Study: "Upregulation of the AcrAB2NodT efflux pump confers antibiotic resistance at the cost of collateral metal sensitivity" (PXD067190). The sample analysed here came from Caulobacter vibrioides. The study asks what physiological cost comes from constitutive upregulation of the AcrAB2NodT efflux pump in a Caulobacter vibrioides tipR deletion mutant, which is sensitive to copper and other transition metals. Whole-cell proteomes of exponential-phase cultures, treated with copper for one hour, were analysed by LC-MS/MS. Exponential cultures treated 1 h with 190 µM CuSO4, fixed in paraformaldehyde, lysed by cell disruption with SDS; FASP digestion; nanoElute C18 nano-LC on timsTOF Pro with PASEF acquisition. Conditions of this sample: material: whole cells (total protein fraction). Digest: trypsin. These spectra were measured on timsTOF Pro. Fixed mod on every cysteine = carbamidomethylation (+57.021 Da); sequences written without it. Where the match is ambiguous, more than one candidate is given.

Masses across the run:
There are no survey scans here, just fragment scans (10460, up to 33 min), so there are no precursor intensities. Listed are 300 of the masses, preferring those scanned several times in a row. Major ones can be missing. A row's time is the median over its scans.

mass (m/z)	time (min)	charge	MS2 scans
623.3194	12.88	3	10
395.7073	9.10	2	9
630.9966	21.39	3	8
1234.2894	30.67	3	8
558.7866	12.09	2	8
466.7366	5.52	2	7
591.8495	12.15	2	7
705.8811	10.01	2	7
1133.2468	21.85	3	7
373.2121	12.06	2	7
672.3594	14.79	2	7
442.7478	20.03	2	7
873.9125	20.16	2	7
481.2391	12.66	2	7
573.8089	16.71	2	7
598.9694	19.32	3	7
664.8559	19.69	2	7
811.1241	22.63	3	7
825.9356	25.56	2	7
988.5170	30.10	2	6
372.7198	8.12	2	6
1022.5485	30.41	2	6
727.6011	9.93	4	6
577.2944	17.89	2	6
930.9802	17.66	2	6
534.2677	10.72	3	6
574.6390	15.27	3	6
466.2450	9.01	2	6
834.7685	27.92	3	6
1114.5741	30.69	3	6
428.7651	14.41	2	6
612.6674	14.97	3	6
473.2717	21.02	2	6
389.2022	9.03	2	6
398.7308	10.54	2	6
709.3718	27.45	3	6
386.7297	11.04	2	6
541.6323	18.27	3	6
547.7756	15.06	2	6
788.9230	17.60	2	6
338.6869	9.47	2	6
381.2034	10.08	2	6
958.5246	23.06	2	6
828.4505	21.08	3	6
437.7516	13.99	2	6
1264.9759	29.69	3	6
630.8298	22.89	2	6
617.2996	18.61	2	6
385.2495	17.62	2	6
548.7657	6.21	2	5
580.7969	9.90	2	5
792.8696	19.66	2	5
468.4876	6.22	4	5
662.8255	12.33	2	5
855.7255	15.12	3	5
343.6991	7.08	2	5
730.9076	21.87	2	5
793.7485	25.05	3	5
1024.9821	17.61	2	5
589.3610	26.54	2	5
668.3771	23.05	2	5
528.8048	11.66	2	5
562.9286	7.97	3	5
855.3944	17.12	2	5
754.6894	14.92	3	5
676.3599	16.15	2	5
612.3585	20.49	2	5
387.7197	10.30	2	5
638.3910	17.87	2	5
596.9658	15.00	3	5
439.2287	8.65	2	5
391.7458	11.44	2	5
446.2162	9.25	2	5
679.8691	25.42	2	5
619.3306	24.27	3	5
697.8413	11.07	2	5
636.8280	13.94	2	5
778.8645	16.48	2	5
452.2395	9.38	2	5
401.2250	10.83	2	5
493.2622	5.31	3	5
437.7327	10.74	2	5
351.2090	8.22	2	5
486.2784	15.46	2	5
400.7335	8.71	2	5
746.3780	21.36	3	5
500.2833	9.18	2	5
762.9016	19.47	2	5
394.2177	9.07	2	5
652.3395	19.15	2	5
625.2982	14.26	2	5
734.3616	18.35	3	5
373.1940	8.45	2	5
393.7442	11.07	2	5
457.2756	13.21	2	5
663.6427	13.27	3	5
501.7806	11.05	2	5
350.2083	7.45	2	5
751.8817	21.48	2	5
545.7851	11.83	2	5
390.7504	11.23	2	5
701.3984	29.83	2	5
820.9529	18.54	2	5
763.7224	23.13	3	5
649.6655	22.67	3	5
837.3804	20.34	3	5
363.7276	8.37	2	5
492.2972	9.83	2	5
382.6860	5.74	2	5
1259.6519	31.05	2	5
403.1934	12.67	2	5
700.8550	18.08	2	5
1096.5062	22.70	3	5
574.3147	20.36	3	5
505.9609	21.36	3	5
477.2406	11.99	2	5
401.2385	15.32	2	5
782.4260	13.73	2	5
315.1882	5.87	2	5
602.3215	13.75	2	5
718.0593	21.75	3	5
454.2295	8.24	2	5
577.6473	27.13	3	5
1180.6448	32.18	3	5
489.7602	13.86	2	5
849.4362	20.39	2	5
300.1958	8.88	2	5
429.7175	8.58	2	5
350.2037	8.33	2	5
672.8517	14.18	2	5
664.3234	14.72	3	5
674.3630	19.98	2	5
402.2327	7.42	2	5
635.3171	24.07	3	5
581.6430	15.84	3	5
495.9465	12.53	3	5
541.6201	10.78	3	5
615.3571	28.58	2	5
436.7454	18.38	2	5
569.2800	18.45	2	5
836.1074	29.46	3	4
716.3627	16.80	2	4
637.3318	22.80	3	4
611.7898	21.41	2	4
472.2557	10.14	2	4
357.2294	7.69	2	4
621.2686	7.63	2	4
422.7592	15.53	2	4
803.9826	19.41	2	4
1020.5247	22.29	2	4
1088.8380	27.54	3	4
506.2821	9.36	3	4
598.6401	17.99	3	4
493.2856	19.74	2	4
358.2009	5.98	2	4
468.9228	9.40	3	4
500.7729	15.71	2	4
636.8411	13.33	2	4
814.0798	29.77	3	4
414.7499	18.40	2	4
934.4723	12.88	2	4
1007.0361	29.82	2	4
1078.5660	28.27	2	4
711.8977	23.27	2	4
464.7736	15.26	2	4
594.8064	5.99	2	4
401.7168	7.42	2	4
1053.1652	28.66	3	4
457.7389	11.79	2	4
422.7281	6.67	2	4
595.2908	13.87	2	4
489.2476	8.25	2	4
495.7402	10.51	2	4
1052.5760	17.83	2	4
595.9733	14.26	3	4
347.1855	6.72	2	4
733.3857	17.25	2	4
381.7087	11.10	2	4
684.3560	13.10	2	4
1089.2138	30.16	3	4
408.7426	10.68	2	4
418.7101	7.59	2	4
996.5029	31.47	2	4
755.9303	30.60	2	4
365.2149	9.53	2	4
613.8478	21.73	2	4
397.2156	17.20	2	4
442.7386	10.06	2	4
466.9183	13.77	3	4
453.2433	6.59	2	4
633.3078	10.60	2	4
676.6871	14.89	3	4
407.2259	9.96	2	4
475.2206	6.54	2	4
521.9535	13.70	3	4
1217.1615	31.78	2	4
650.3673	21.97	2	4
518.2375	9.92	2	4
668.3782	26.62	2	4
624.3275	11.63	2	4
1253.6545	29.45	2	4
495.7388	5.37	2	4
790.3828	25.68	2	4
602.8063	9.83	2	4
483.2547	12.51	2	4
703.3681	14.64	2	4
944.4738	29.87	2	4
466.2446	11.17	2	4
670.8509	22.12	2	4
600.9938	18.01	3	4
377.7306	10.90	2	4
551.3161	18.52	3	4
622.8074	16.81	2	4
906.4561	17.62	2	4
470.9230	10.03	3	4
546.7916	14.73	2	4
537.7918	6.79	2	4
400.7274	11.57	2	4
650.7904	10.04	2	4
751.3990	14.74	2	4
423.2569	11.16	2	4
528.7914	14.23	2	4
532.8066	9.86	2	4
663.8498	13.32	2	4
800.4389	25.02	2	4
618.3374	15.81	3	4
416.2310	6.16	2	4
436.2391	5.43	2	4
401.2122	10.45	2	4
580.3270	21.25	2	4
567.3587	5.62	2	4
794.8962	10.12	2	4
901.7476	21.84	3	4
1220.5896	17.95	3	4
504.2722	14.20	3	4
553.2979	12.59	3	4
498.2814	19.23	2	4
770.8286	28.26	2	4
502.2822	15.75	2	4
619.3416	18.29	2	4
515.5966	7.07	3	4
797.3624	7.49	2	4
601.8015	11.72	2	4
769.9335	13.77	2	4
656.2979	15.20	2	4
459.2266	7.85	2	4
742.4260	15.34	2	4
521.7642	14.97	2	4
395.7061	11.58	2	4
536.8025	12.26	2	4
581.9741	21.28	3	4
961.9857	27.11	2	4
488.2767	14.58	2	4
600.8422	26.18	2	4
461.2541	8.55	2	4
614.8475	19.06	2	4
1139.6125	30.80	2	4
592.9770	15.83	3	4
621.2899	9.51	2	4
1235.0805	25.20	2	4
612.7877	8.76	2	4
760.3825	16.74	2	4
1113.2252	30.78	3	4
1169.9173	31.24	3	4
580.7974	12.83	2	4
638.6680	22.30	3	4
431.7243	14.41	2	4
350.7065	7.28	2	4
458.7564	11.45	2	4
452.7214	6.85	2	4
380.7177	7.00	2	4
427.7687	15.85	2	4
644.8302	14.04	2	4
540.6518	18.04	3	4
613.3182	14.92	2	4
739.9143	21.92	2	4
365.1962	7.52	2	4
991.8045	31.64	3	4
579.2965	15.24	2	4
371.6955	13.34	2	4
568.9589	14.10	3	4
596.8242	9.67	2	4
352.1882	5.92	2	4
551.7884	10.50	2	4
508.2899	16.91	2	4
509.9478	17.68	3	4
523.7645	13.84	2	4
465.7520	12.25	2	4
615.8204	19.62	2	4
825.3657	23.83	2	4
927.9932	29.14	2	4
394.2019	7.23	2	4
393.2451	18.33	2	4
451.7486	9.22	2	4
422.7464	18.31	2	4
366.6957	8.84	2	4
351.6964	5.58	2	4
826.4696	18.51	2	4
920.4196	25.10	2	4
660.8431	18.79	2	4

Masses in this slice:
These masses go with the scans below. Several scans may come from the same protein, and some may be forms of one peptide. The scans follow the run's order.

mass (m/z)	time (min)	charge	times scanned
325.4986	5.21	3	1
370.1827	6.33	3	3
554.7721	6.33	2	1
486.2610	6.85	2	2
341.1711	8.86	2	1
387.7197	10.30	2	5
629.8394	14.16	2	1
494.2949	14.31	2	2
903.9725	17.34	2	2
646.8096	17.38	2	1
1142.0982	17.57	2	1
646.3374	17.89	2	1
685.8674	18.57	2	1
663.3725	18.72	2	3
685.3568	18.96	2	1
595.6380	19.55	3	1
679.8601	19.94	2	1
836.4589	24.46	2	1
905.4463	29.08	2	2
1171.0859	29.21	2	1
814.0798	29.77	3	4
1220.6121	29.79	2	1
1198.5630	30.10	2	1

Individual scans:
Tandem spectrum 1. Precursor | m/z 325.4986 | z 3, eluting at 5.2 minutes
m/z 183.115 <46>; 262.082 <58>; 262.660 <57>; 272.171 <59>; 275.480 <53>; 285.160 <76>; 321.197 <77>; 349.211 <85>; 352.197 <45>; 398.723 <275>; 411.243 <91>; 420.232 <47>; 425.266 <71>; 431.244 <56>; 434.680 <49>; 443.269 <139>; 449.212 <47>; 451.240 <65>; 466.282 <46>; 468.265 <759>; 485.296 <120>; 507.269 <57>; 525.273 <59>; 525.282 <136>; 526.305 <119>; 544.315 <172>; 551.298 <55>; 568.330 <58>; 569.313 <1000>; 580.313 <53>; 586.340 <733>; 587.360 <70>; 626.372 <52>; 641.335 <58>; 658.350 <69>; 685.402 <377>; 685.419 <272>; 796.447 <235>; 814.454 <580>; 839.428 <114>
Putative peptide: CEVTGRPR
Posterior probability: 0.95
Protein: Small ribosomal subunit protein uS14 (rpsN, Q9A8U0)
Assignments: 272.171 = y2, 485.296 = y4, 586.340 = y5, 685.419 = y6, 814.454 = y7, 411.243 = y3-17, 468.265 = y4-17, 568.330 = y5-18, 569.313 = y5-17, 285.160 = y5-17^2, 796.447 = y7-18, 398.723 = y7-18^2, 262.082 = a2

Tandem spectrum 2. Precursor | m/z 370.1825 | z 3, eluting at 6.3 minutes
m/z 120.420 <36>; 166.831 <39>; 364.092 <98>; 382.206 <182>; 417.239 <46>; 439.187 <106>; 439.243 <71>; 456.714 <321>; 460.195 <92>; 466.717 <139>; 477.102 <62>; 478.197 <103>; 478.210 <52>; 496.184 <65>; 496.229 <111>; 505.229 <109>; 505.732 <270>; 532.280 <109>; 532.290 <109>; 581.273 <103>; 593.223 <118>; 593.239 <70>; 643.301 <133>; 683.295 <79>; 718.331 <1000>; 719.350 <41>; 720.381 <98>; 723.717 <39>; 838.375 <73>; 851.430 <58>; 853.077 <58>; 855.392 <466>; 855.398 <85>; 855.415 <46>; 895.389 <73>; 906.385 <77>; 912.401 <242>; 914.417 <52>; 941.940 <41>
Putative peptide: VPGHGEDLER
Posterior probability: 0.99
Protein: 4-hydroxyphenylpyruvate dioxygenase (CC_2533, Q9A5B7)
Assignments: 417.239 = y3, 532.280 = y4, 718.331 = y6, 855.398 = y7, 912.401 = y8, 456.714 = y8^2, 505.229 = y9^2, 643.301 = y5-18, 838.375 = y7-17, 895.389 = y8-17, 496.229 = y9-18^2, 593.223 = PGHGED internal

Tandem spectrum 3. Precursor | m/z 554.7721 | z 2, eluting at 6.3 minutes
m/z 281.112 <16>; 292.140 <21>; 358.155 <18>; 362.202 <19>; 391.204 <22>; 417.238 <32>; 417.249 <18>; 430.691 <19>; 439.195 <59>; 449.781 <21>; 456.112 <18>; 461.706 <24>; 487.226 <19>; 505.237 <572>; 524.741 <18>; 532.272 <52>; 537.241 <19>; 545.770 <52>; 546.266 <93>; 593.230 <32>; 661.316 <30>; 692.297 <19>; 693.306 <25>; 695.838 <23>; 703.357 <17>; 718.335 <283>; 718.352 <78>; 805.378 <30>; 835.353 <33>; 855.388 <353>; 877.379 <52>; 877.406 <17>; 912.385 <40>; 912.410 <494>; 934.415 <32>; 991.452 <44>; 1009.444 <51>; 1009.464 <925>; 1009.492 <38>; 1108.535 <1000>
Same neutral mass as scan 2, in a different charge state and at about the same time. Shared peaks include that scan's y3, y4, y6, y7, y8 and y9^2.
Putative peptide: VPGHGEDLER
Posterior probability: 0.99
Protein: 4-hydroxyphenylpyruvate dioxygenase (CC_2533, Q9A5B7)
Assignments: 417.249 = y3, 532.272 = y4, 661.316 = y5, 718.335 = y6, 855.388 = y7, 912.410 = y8, 1009.464 = y9, 505.237 = y9^2, 391.204 = b4, 692.297 = b7, 805.378 = b8, 934.415 = b9, 991.452 = y9-18, 545.770 = parent-18^2, 546.266 = parent-17^2, 1108.535 = parent, 292.140 = PGH internal, 593.230 = PGHGED internal

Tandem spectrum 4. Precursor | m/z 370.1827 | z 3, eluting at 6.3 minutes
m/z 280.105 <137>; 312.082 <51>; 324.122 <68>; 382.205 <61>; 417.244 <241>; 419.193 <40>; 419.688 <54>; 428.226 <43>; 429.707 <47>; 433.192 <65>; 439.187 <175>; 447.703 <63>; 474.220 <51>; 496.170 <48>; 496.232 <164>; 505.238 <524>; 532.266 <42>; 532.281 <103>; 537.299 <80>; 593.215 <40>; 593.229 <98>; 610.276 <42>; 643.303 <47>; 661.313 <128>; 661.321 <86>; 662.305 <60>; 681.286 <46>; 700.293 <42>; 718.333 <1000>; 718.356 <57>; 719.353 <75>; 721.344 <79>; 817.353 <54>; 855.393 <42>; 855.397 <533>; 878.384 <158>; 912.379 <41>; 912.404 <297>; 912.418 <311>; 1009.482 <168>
The same precursor as scan 2 and at about the same time. Recurring here: that scan's y3, y6, y7, y8 and y9^2.
Putative peptide: VPGHGEDLER
Posterior probability: 0.99
Protein: 4-hydroxyphenylpyruvate dioxygenase (CC_2533, Q9A5B7)
Assignments: 417.244 = y3, 532.266 = y4, 661.313 = y5, 718.333 = y6, 855.397 = y7, 912.418 = y8, 1009.482 = y9, 505.238 = y9^2, 643.303 = y5-18, 419.193 = y7-18^2, 419.688 = y7-17^2, 447.703 = y8-18^2, 496.232 = y9-18^2, 593.229 = PGHGED internal

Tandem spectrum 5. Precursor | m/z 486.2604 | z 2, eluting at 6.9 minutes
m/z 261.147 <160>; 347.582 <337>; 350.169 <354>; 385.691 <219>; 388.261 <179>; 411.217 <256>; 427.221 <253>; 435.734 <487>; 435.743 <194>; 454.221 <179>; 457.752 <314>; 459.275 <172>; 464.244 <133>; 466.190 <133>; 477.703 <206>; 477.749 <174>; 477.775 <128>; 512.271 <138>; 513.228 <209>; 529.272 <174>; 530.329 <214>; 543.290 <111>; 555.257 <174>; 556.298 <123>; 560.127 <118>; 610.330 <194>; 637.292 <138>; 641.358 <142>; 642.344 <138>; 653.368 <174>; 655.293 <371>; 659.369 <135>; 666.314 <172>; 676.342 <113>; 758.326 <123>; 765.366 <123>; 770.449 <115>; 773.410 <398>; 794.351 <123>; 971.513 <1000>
Putative peptide: TPDQAAAVAK
Posterior probability: 0.99
Protein: Tryptophan synthase alpha chain (trpA, P12291)
Assignments: 388.261 = y4, 530.329 = y6, 773.410 = y8, 435.734 = y9^2, 513.228 = b5, 655.293 = b7, 641.358 = y7-17, 427.221 = y9-17^2, 637.292 = b7-18, 477.749 = parent-17^2, 971.513 = parent

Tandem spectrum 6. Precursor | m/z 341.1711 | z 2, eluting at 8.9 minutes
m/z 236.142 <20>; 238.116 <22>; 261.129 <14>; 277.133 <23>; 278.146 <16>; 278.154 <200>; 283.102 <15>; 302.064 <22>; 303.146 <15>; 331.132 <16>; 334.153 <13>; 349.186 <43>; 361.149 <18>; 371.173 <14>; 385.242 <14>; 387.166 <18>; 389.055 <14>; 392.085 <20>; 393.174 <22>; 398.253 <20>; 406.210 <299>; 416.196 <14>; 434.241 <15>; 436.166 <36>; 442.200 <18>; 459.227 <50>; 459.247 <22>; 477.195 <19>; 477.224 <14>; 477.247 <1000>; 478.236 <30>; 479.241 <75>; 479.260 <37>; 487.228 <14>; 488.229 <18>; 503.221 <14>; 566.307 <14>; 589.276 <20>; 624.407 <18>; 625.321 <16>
Putative peptide: GFAGAMK
Posterior probability: 0.98
Protein: Large ribosomal subunit protein uL3 (rplC, Q9A8V3)
Assignments: 278.154 = y2, 349.186 = y3, 406.210 = y4, 477.247 = y5, 261.129 = y2-17

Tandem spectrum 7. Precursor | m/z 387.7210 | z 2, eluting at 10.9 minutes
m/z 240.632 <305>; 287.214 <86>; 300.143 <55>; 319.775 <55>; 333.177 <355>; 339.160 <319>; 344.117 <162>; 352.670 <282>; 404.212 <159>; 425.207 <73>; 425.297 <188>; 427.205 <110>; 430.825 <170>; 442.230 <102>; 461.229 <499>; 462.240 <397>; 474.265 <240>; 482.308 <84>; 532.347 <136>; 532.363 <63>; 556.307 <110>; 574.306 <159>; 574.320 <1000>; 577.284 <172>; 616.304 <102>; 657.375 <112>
Putative peptide: SLLGADAK
Posterior probability: 0.99
Protein: 4-hydroxyphenylpyruvate dioxygenase (CC_2533, Q9A5B7)
Assignments: 333.177 = y3, 404.212 = y4, 461.229 = y5, 574.320 = y6, 556.307 = y6-18

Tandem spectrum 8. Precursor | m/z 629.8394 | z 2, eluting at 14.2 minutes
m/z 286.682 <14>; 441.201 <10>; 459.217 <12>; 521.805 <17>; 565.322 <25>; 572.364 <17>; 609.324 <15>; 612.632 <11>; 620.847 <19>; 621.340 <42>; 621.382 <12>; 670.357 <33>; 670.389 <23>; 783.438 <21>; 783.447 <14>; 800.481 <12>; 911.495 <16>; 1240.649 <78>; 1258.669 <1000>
Putative peptide: ESIELDQIRR
Posterior probability: 0.90
Protein: 4-hydroxyphenylpyruvate dioxygenase (CC_2533, Q9A5B7)
Assignments: 572.364 = y4, 800.481 = y6, 521.805 = y8^2, 565.322 = y9^2, 670.357 = y5-17, 783.447 = y6-17, 441.201 = b4-18

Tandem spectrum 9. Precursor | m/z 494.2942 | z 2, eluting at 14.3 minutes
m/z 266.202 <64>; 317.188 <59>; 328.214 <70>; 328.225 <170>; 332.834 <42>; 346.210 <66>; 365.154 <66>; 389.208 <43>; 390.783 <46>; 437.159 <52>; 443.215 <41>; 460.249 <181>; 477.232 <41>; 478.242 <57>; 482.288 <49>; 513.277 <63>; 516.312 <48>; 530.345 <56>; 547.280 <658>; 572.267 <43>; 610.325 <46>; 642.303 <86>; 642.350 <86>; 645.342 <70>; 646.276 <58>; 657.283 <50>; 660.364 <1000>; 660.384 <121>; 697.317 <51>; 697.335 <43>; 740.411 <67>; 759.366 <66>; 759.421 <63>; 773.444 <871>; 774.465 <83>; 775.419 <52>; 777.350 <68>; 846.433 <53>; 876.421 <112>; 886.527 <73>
Putative peptide: TLILSAGQGK
Posterior probability: 0.99
Protein: Nucleotidyltransferase (CA606_08170, A0A290MVF8)
Assignments: 389.208 = y4, 460.249 = y5, 547.280 = y6, 660.364 = y7, 773.444 = y8, 886.527 = y9, 328.225 = b3, 443.215 = y5-17, 642.350 = y7-18

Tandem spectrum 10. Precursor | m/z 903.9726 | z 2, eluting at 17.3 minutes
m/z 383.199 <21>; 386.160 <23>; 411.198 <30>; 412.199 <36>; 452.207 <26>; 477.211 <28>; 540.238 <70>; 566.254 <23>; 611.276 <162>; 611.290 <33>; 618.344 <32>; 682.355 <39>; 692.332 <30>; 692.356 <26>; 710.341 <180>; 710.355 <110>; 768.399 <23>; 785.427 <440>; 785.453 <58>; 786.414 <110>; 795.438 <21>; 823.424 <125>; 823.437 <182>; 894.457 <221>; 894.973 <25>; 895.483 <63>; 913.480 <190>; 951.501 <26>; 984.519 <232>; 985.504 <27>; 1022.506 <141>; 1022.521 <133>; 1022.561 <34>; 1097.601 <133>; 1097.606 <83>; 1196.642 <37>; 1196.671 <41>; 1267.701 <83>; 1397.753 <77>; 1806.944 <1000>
Putative peptide: GGGPAAEAVLAQPAGTVQGR
Posterior probability: 0.90
Protein: Phosphoenolpyruvate carboxylase (ppc, Q9A871)
Assignments: 785.427 = y8, 913.480 = y9, 984.519 = y10, 1097.606 = y11, 1196.671 = y12, 1267.701 = y13, 411.198 = b6, 540.238 = b7, 611.276 = b8, 710.341 = b9, 823.437 = b10, 894.457 = b11, 1022.521 = b12, 768.399 = y8-17, 895.483 = y9-18, 692.332 = b9-18, 383.199 = a6, 795.438 = a10, 894.973 = parent-18^2, 1806.944 = parent

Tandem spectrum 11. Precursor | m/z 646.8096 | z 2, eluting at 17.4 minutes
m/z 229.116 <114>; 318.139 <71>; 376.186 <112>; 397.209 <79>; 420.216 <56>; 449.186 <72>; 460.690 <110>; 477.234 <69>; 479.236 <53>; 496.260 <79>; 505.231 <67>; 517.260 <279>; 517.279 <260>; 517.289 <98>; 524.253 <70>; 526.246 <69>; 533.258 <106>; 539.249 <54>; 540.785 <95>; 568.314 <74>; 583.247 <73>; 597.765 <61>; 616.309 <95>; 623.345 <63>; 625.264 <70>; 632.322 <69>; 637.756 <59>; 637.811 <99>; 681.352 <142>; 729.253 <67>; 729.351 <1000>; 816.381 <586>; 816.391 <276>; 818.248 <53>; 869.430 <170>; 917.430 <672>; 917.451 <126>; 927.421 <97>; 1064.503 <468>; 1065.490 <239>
Putative peptide: VEFTSPDPAAMK
Posterior probability: 0.90
Protein: 4-hydroxyphenylpyruvate dioxygenase (CC_2533, Q9A5B7)
Assignments: 517.279 = y5, 729.351 = y7, 816.391 = y8, 917.430 = y9, 1064.503 = y10, 229.116 = b2, 376.186 = b3, 477.234 = b4, 524.253 = y10-17^2, 637.811 = parent-18^2

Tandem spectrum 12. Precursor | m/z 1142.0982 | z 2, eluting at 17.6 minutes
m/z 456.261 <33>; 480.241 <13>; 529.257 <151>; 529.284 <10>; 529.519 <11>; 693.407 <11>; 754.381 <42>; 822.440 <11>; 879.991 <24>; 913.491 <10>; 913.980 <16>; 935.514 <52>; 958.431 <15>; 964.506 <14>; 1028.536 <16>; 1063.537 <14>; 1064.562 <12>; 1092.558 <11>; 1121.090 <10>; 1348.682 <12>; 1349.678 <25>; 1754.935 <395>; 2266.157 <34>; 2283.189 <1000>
Putative peptide: unassigned

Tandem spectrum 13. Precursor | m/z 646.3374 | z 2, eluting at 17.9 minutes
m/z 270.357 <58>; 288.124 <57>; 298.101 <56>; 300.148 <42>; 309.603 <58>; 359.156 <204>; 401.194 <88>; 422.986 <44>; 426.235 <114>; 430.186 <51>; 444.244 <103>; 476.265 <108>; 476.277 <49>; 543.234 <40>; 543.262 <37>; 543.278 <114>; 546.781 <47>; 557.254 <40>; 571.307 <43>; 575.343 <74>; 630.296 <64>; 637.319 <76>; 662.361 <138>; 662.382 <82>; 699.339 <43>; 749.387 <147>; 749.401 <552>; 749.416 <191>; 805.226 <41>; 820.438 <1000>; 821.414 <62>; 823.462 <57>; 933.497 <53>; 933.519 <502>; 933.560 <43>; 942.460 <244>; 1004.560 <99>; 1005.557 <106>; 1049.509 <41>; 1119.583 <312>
Putative peptide: ATDALASSVSELK
Posterior probability: 0.99
Protein: Carboxyl-terminal protease (CC_3435, Q9A2X1)
Assignments: 476.277 = y4, 575.343 = y5, 662.382 = y6, 749.401 = y7, 820.438 = y8, 933.519 = y9, 1004.560 = y10, 1119.583 = y11, 288.124 = b3, 359.156 = b4, 543.278 = b6, 699.339 = b8-18, 1005.557 = y10+i

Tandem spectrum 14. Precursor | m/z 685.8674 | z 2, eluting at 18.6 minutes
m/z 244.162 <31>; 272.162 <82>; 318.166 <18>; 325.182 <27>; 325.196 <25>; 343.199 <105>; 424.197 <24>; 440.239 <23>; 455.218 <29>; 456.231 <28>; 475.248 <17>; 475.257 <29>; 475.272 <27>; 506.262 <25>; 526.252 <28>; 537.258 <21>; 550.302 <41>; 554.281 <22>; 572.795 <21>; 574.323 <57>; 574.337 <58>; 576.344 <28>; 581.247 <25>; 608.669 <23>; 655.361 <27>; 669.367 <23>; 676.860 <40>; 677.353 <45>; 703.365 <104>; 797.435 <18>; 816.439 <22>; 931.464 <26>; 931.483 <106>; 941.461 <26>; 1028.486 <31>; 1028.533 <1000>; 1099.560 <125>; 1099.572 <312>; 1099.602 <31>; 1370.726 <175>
Putative peptide: TGIAPDLEVAQTR
Posterior probability: 0.99
Protein: Carboxyl-terminal protease (CC_3435, Q9A2X1)
Assignments: 475.257 = y4, 574.337 = y5, 703.365 = y6, 931.483 = y8, 1028.533 = y9, 1099.572 = y10, 272.162 = b3, 343.199 = b4, 506.262 = y9-17^2, 325.182 = b4-18, 537.258 = b6-18, 244.162 = a3, 676.860 = parent-18^2, 677.353 = parent-17^2, 1370.726 = parent, 554.281 = PDLEV internal

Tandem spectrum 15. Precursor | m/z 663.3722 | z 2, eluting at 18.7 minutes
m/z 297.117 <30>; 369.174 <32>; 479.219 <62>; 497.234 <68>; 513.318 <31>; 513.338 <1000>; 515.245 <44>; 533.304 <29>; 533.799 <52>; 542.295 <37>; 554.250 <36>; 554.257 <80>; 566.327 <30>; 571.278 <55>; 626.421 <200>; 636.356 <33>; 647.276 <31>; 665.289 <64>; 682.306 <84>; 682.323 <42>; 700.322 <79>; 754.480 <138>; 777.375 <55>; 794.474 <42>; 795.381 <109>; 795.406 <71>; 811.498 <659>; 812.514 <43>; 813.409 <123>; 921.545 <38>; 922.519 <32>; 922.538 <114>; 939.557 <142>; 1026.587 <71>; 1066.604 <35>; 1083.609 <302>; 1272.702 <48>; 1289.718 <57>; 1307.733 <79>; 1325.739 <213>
Putative peptide: ELGSQGQIPGLVK
Posterior probability: 0.99
Protein: Small ribosomal subunit protein uS14 (rpsN, Q9A8U0)
Assignments: 513.338 = y5, 626.421 = y6, 754.480 = y7, 811.498 = y8, 939.557 = y9, 1026.587 = y10, 1083.609 = y11, 515.245 = b5, 700.322 = b7, 813.409 = b8, 794.474 = y8-17, 922.538 = y9-17, 533.304 = y11-18^2, 533.799 = y11-17^2, 369.174 = b4-18, 497.234 = b5-18, 554.257 = b6-18, 1325.739 = parent

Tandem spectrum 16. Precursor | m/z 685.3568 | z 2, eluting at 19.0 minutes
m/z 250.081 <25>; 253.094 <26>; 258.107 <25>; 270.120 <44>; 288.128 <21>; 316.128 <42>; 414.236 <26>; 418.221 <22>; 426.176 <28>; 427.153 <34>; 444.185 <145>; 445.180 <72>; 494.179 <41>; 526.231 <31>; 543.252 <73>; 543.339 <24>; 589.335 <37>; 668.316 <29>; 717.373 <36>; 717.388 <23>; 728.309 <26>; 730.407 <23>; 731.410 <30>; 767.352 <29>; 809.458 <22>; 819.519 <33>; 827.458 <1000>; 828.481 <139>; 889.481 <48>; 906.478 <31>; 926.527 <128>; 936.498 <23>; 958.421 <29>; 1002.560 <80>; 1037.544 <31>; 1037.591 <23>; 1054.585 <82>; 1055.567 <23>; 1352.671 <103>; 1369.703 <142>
Putative peptide: WEQVPGAALAEAK
Posterior probability: 0.90
Protein: 4-hydroxyphenylpyruvate dioxygenase (CC_2533, Q9A5B7)
Assignments: 730.407 = y8, 827.458 = y9, 414.236 = y9^2, 926.527 = y10, 1054.585 = y11, 316.128 = b2, 444.185 = b3, 543.252 = b4, 426.176 = b3-18, 526.231 = b4-17, 1369.703 = parent, 258.107 = EQ internal

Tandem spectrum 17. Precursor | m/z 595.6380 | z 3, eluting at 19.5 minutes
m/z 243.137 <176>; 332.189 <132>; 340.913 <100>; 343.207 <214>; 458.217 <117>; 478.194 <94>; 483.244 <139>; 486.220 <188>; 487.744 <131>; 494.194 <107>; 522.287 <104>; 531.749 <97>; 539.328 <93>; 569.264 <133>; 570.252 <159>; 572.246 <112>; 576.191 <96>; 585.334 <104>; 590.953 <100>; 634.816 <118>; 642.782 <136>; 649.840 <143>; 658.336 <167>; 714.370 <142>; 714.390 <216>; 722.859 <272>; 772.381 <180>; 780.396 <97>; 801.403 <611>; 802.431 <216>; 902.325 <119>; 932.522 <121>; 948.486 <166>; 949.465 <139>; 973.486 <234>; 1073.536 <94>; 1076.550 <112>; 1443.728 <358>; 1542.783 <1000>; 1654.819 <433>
Putative peptide: IEVGAELTADHFVAGQK
Posterior probability: 0.25
Protein: Large ribosomal subunit protein uL3 (rplC, Q9A8V3), if the peptide is right
Assignments: 332.189 = y3, 1073.536 = y10, 658.336 = y12^2, 1443.728 = y14, 1542.783 = y15, 243.137 = b2, 1654.819 = y16-17

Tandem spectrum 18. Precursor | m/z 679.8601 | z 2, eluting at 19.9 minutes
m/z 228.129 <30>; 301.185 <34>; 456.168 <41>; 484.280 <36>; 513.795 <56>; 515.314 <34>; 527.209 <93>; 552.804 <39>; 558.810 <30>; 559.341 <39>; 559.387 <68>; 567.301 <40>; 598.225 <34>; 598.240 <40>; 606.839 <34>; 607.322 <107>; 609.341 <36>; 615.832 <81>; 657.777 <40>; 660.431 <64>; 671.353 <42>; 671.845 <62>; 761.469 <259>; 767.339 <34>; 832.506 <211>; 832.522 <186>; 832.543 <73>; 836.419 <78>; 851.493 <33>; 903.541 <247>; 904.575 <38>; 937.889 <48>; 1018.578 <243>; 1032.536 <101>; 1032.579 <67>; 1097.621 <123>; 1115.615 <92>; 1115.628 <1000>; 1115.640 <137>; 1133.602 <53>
Putative peptide: AGDPDAATTLSVLK
Posterior probability: 0.99
Protein: Tryptophan synthase alpha chain (trpA, P12291)
Assignments: 559.387 = y5, 660.431 = y6, 761.469 = y7, 832.522 = y8, 903.541 = y9, 1018.578 = y10, 1115.628 = y11, 615.832 = y12^2, 456.168 = b5, 527.209 = b6, 598.240 = b7, 1097.621 = y11-18, 606.839 = y12-18^2, 607.322 = y12-17^2, 671.353 = parent-17^2

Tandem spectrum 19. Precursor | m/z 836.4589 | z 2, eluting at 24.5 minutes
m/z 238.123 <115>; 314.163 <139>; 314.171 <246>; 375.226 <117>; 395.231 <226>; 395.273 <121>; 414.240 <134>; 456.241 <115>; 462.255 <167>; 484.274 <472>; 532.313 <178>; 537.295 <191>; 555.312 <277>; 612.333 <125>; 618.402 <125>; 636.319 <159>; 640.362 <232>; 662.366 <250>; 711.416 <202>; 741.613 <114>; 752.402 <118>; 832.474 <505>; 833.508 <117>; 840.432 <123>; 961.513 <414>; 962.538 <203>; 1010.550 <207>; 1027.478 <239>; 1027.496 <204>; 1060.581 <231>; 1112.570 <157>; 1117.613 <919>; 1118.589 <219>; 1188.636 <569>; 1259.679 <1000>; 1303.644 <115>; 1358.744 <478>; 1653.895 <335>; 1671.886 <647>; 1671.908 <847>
Putative peptide: EALVAAGVEGLTVSEVK
Posterior probability: 0.99
Protein: Nitrogen regulatory protein P-II (CC_1339, Q9A8L4)
Assignments: 375.226 = y3, 462.255 = y4, 662.366 = y6, 832.474 = y8, 961.513 = y9, 1060.581 = y10, 1117.613 = y11, 1188.636 = y12, 1259.679 = y13, 1358.744 = y14, 314.171 = b3, 484.274 = b5, 555.312 = b6, 612.333 = b7, 711.416 = b8, 840.432 = b9, 1010.550 = b11, 395.231 = b4-18, 537.295 = b6-18, 1671.908 = parent

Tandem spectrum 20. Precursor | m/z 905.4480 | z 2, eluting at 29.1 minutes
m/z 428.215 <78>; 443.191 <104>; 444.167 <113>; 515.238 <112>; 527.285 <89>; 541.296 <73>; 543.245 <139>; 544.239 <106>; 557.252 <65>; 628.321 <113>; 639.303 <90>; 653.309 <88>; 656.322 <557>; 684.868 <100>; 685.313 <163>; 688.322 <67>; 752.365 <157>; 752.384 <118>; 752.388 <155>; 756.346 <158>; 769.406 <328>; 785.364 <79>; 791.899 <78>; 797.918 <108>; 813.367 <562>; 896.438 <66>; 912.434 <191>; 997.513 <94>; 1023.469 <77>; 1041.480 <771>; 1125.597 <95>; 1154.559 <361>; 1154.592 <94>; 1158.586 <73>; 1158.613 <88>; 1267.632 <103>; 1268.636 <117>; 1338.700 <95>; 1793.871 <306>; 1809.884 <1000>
Putative peptide: VEENALIEVGAELTADH
Posterior probability: 0.99
Protein: Large ribosomal subunit protein uL3 (rplC, Q9A8V3)
Assignments: 443.191 = y4, 685.313 = y6, 756.346 = y7, 813.367 = y8, 912.434 = y9, 1041.480 = y10, 1154.559 = y11, 1267.632 = y12, 1338.700 = y13, 543.245 = b5, 656.322 = b6, 769.406 = b7, 997.513 = b9, 1125.597 = b11, 1023.469 = y10-18, 639.303 = b6-17, 752.384 = b7-17, 896.438 = parent-18^2, 1809.884 = parent, 428.215 = ENAL internal, 444.167 = EENA internal, 1268.636 = y12+i

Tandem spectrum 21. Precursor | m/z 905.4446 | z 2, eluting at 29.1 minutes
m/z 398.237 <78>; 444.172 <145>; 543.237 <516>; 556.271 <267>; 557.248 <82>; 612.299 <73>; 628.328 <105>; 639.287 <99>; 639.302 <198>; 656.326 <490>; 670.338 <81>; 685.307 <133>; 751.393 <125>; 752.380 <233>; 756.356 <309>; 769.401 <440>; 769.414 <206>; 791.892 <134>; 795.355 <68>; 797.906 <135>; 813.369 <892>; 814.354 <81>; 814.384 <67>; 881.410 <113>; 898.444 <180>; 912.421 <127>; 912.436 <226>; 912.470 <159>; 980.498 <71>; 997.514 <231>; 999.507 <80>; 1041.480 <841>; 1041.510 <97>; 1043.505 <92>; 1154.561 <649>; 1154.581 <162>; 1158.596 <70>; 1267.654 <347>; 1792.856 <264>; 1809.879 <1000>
Same precursor as scan 20 and at about the same time. Recurring here: that scan's b9, y6, y7, y8, y9, y10, y11 and y12.
Putative peptide: VEENALIEVGAELTADH
Posterior probability: 0.99
Protein: Large ribosomal subunit protein uL3 (rplC, Q9A8V3)
Assignments: 556.271 = y5, 685.307 = y6, 756.356 = y7, 813.369 = y8, 912.436 = y9, 1041.480 = y10, 1154.561 = y11, 1267.654 = y12, 543.237 = b5, 656.326 = b6, 769.414 = b7, 898.444 = b8, 997.514 = b9, 795.355 = y8-18, 639.302 = b6-17, 751.393 = b7-18, 752.380 = b7-17, 881.410 = b8-17, 980.498 = b9-17, 628.328 = a6, 1809.879 = parent, 444.172 = EENA internal

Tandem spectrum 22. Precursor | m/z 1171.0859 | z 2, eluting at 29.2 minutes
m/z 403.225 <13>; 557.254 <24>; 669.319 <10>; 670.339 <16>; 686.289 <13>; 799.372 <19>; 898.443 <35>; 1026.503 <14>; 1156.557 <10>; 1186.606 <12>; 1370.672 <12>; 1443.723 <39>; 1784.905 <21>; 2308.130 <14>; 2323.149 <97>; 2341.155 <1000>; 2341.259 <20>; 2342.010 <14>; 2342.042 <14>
Putative peptide: EENALIEVGAELTADHFVAGQK
Posterior probability: 0.90
Protein: Large ribosomal subunit protein uL3 (rplC, Q9A8V3)
Assignments: 403.225 = y4, 1186.606 = y11, 1443.723 = y14, 1784.905 = y17, 557.254 = b5, 670.339 = b6, 799.372 = b7, 898.443 = b8, 1026.503 = b10, 2341.155 = parent

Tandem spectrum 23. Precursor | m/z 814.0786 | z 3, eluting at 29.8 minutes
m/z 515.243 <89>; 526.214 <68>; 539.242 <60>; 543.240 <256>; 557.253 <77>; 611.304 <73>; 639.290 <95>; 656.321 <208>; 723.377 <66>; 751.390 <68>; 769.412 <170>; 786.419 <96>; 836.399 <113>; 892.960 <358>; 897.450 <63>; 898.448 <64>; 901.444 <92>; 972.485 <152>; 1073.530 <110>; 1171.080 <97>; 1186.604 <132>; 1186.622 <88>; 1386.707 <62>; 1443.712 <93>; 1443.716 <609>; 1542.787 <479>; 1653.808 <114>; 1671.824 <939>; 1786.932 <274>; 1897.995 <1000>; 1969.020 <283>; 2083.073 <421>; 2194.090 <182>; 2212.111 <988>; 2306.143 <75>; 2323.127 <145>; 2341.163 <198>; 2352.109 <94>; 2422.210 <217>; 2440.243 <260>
Against scan 22, the neutral mass is about 99.06 Da heavier. Shared peaks include scan 22's y11 and y14. Shifted by that mass: scan 22's b5 to 656.321 (b6 here), b6 to 769.412 (b7 here), b7 to 898.448 (b8 here).
Putative peptide: VEENALIEVGAELTADHFVAGQK
Posterior probability: 0.99
Protein: Large ribosomal subunit protein uL3 (rplC, Q9A8V3)
Assignments: 786.419 = y7, 901.444 = y8, 972.485 = y9, 1073.530 = y10, 1186.622 = y11, 1386.707 = y13, 1443.716 = y14, 1542.787 = y15, 1671.824 = y16, 892.960 = y17^2, 1897.995 = y18, 1969.020 = y19, 2083.073 = y20, 2212.111 = y21, 2341.163 = y22, 1171.080 = y22^2, 543.240 = b5, 656.321 = b6, 769.412 = b7, 898.448 = b8, 1653.808 = y16-18, 2194.090 = y21-18, 2323.127 = y22-18, 526.214 = b5-17, 639.290 = b6-17, 751.390 = b7-18, 515.243 = a5

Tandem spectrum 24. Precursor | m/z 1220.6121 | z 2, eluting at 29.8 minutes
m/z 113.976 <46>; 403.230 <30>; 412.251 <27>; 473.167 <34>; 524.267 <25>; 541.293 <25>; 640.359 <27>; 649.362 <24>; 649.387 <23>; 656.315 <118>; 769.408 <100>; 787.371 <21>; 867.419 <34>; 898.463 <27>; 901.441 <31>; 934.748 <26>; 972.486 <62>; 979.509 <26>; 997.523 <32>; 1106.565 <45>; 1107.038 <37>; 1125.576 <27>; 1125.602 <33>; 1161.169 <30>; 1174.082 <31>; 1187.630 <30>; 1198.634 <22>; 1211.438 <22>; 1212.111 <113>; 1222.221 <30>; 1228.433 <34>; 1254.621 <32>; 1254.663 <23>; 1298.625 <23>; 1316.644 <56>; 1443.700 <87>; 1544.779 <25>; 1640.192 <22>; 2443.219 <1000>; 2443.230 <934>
Same neutral mass as scan 23, at another charge and at about the same time. Shared peaks include scan 23's b6, b7, b8, y8, y9 and y14.
Putative peptide: VEENALIEVGAELTADHFVAGQK
Posterior probability: 0.99
Protein: Large ribosomal subunit protein uL3 (rplC, Q9A8V3)
Assignments: 403.230 = y4, 649.362 = y6, 901.441 = y8, 972.486 = y9, 1443.700 = y14, 1106.565 = y21^2, 656.315 = b6, 769.408 = b7, 898.463 = b8, 997.523 = b9, 1125.576 = b11, 1254.621 = b12, 1298.625 = y12-17, 979.509 = b9-18, 1212.111 = parent-17^2

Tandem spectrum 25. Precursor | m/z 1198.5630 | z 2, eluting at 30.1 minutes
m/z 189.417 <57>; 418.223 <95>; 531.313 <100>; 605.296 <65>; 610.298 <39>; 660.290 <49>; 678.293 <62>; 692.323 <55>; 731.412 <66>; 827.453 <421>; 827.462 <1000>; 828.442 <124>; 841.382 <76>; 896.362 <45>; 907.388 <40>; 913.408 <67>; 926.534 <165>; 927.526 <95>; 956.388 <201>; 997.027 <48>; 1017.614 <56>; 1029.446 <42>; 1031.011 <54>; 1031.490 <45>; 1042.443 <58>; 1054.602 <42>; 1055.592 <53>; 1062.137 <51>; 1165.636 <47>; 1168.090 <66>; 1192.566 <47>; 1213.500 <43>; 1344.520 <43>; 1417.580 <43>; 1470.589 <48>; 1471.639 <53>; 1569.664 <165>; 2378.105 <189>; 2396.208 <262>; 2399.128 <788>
Against scan 16, the neutral mass is about 1026.41 Da heavier. Recurring here: scan 16's y9, y10 and y11. Shifted by that mass: scan 16's b3 to 1470.589 (b13 here), b4 to 1569.664 (b14 here).
Putative peptide: YGDAGTIYDAWEQVPGAALAEAK
Posterior probability: 0.90
Protein: 4-hydroxyphenylpyruvate dioxygenase (CC_2533, Q9A5B7)
Assignments: 418.223 = y4, 531.313 = y5, 827.462 = y9, 926.534 = y10, 1054.602 = y11, 1031.011 = y20^2, 678.293 = b7, 841.382 = b8, 956.388 = b9, 1213.500 = b11, 1470.589 = b13, 1569.664 = b14, 1165.636 = y12-18, 660.290 = b7-18

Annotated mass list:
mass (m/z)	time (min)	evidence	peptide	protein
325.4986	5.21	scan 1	CEVTGRPR	rpsN
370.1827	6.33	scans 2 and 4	VPGHGEDLER	4-hydroxyphenylpyruvate dioxygenase (Q9A5B7)
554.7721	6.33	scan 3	VPGHGEDLER	4-hydroxyphenylpyruvate dioxygenase (Q9A5B7)
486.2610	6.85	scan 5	TPDQAAAVAK	trpA
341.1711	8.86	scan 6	GFAGAMK	rplC
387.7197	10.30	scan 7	SLLGADAK	4-hydroxyphenylpyruvate dioxygenase (Q9A5B7)
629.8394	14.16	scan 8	ESIELDQIRR	4-hydroxyphenylpyruvate dioxygenase (Q9A5B7)
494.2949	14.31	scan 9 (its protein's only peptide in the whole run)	TLILSAGQGK	Nucleotidyltransferase (A0A290MVF8) (rests on one peptide)
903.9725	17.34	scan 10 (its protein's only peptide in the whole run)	GGGPAAEAVLAQPAGTVQGR	ppc (rests on one peptide)
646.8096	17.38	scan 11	VEFTSPDPAAMK	4-hydroxyphenylpyruvate dioxygenase (Q9A5B7)
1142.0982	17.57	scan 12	unlabelled	-
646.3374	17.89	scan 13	ATDALASSVSELK	Carboxyl-terminal protease (Q9A2X1)
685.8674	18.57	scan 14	TGIAPDLEVAQTR	Carboxyl-terminal protease (Q9A2X1)
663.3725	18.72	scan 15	ELGSQGQIPGLVK	rpsN
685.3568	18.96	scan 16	WEQVPGAALAEAK	4-hydroxyphenylpyruvate dioxygenase (Q9A5B7)
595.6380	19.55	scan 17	IEVGAELTADHFVAGQK (only a guess)	rplC, if the peptide is right
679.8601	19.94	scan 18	AGDPDAATTLSVLK	trpA
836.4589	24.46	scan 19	EALVAAGVEGLTVSEVK	Nitrogen regulatory protein P-II (Q9A8L4)
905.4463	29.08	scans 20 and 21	VEENALIEVGAELTADH	rplC
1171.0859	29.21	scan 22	EENALIEVGAELTADHFVAGQK	rplC
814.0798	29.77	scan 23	VEENALIEVGAELTADHFVAGQK	rplC
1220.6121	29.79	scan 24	VEENALIEVGAELTADHFVAGQK	rplC
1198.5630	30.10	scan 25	YGDAGTIYDAWEQVPGAALAEAK	4-hydroxyphenylpyruvate dioxygenase (Q9A5B7)

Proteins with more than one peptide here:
- Scans 1 and 15: 2 peptides of Small ribosomal subunit protein uS14 (rpsN, Q9A8U0). These scans cover residues 64-71 and 86-98 of its 101 residues.
- Scans 2, 3, 4, 7, 8, 11, 16 and 25: 6 peptides of 4-hydroxyphenylpyruvate dioxygenase (CC_2533, Q9A5B7). These scans cover residues 18-29, 109-116, 132-154, 279-288 and 341-350 of its 357 residues.
- Scans 5 and 18: 2 peptides of Tryptophan synthase alpha chain (trpA, P12291). These scans cover residues 27-40 and 218-227 of its 275 residues.
- Scans 6, 20, 21, 22, 23 and 24: 4 peptides of Large ribosomal subunit protein uL3 (rplC, Q9A8V3). These scans cover residues 90-112 and 123-129 of its 255 residues. Scan 17 may belong here too.
- Scans 13 and 14: 2 peptides of Carboxyl-terminal protease (CC_3435, Q9A2X1). These scans cover residues 208-220 and 354-366 of its 464 residues.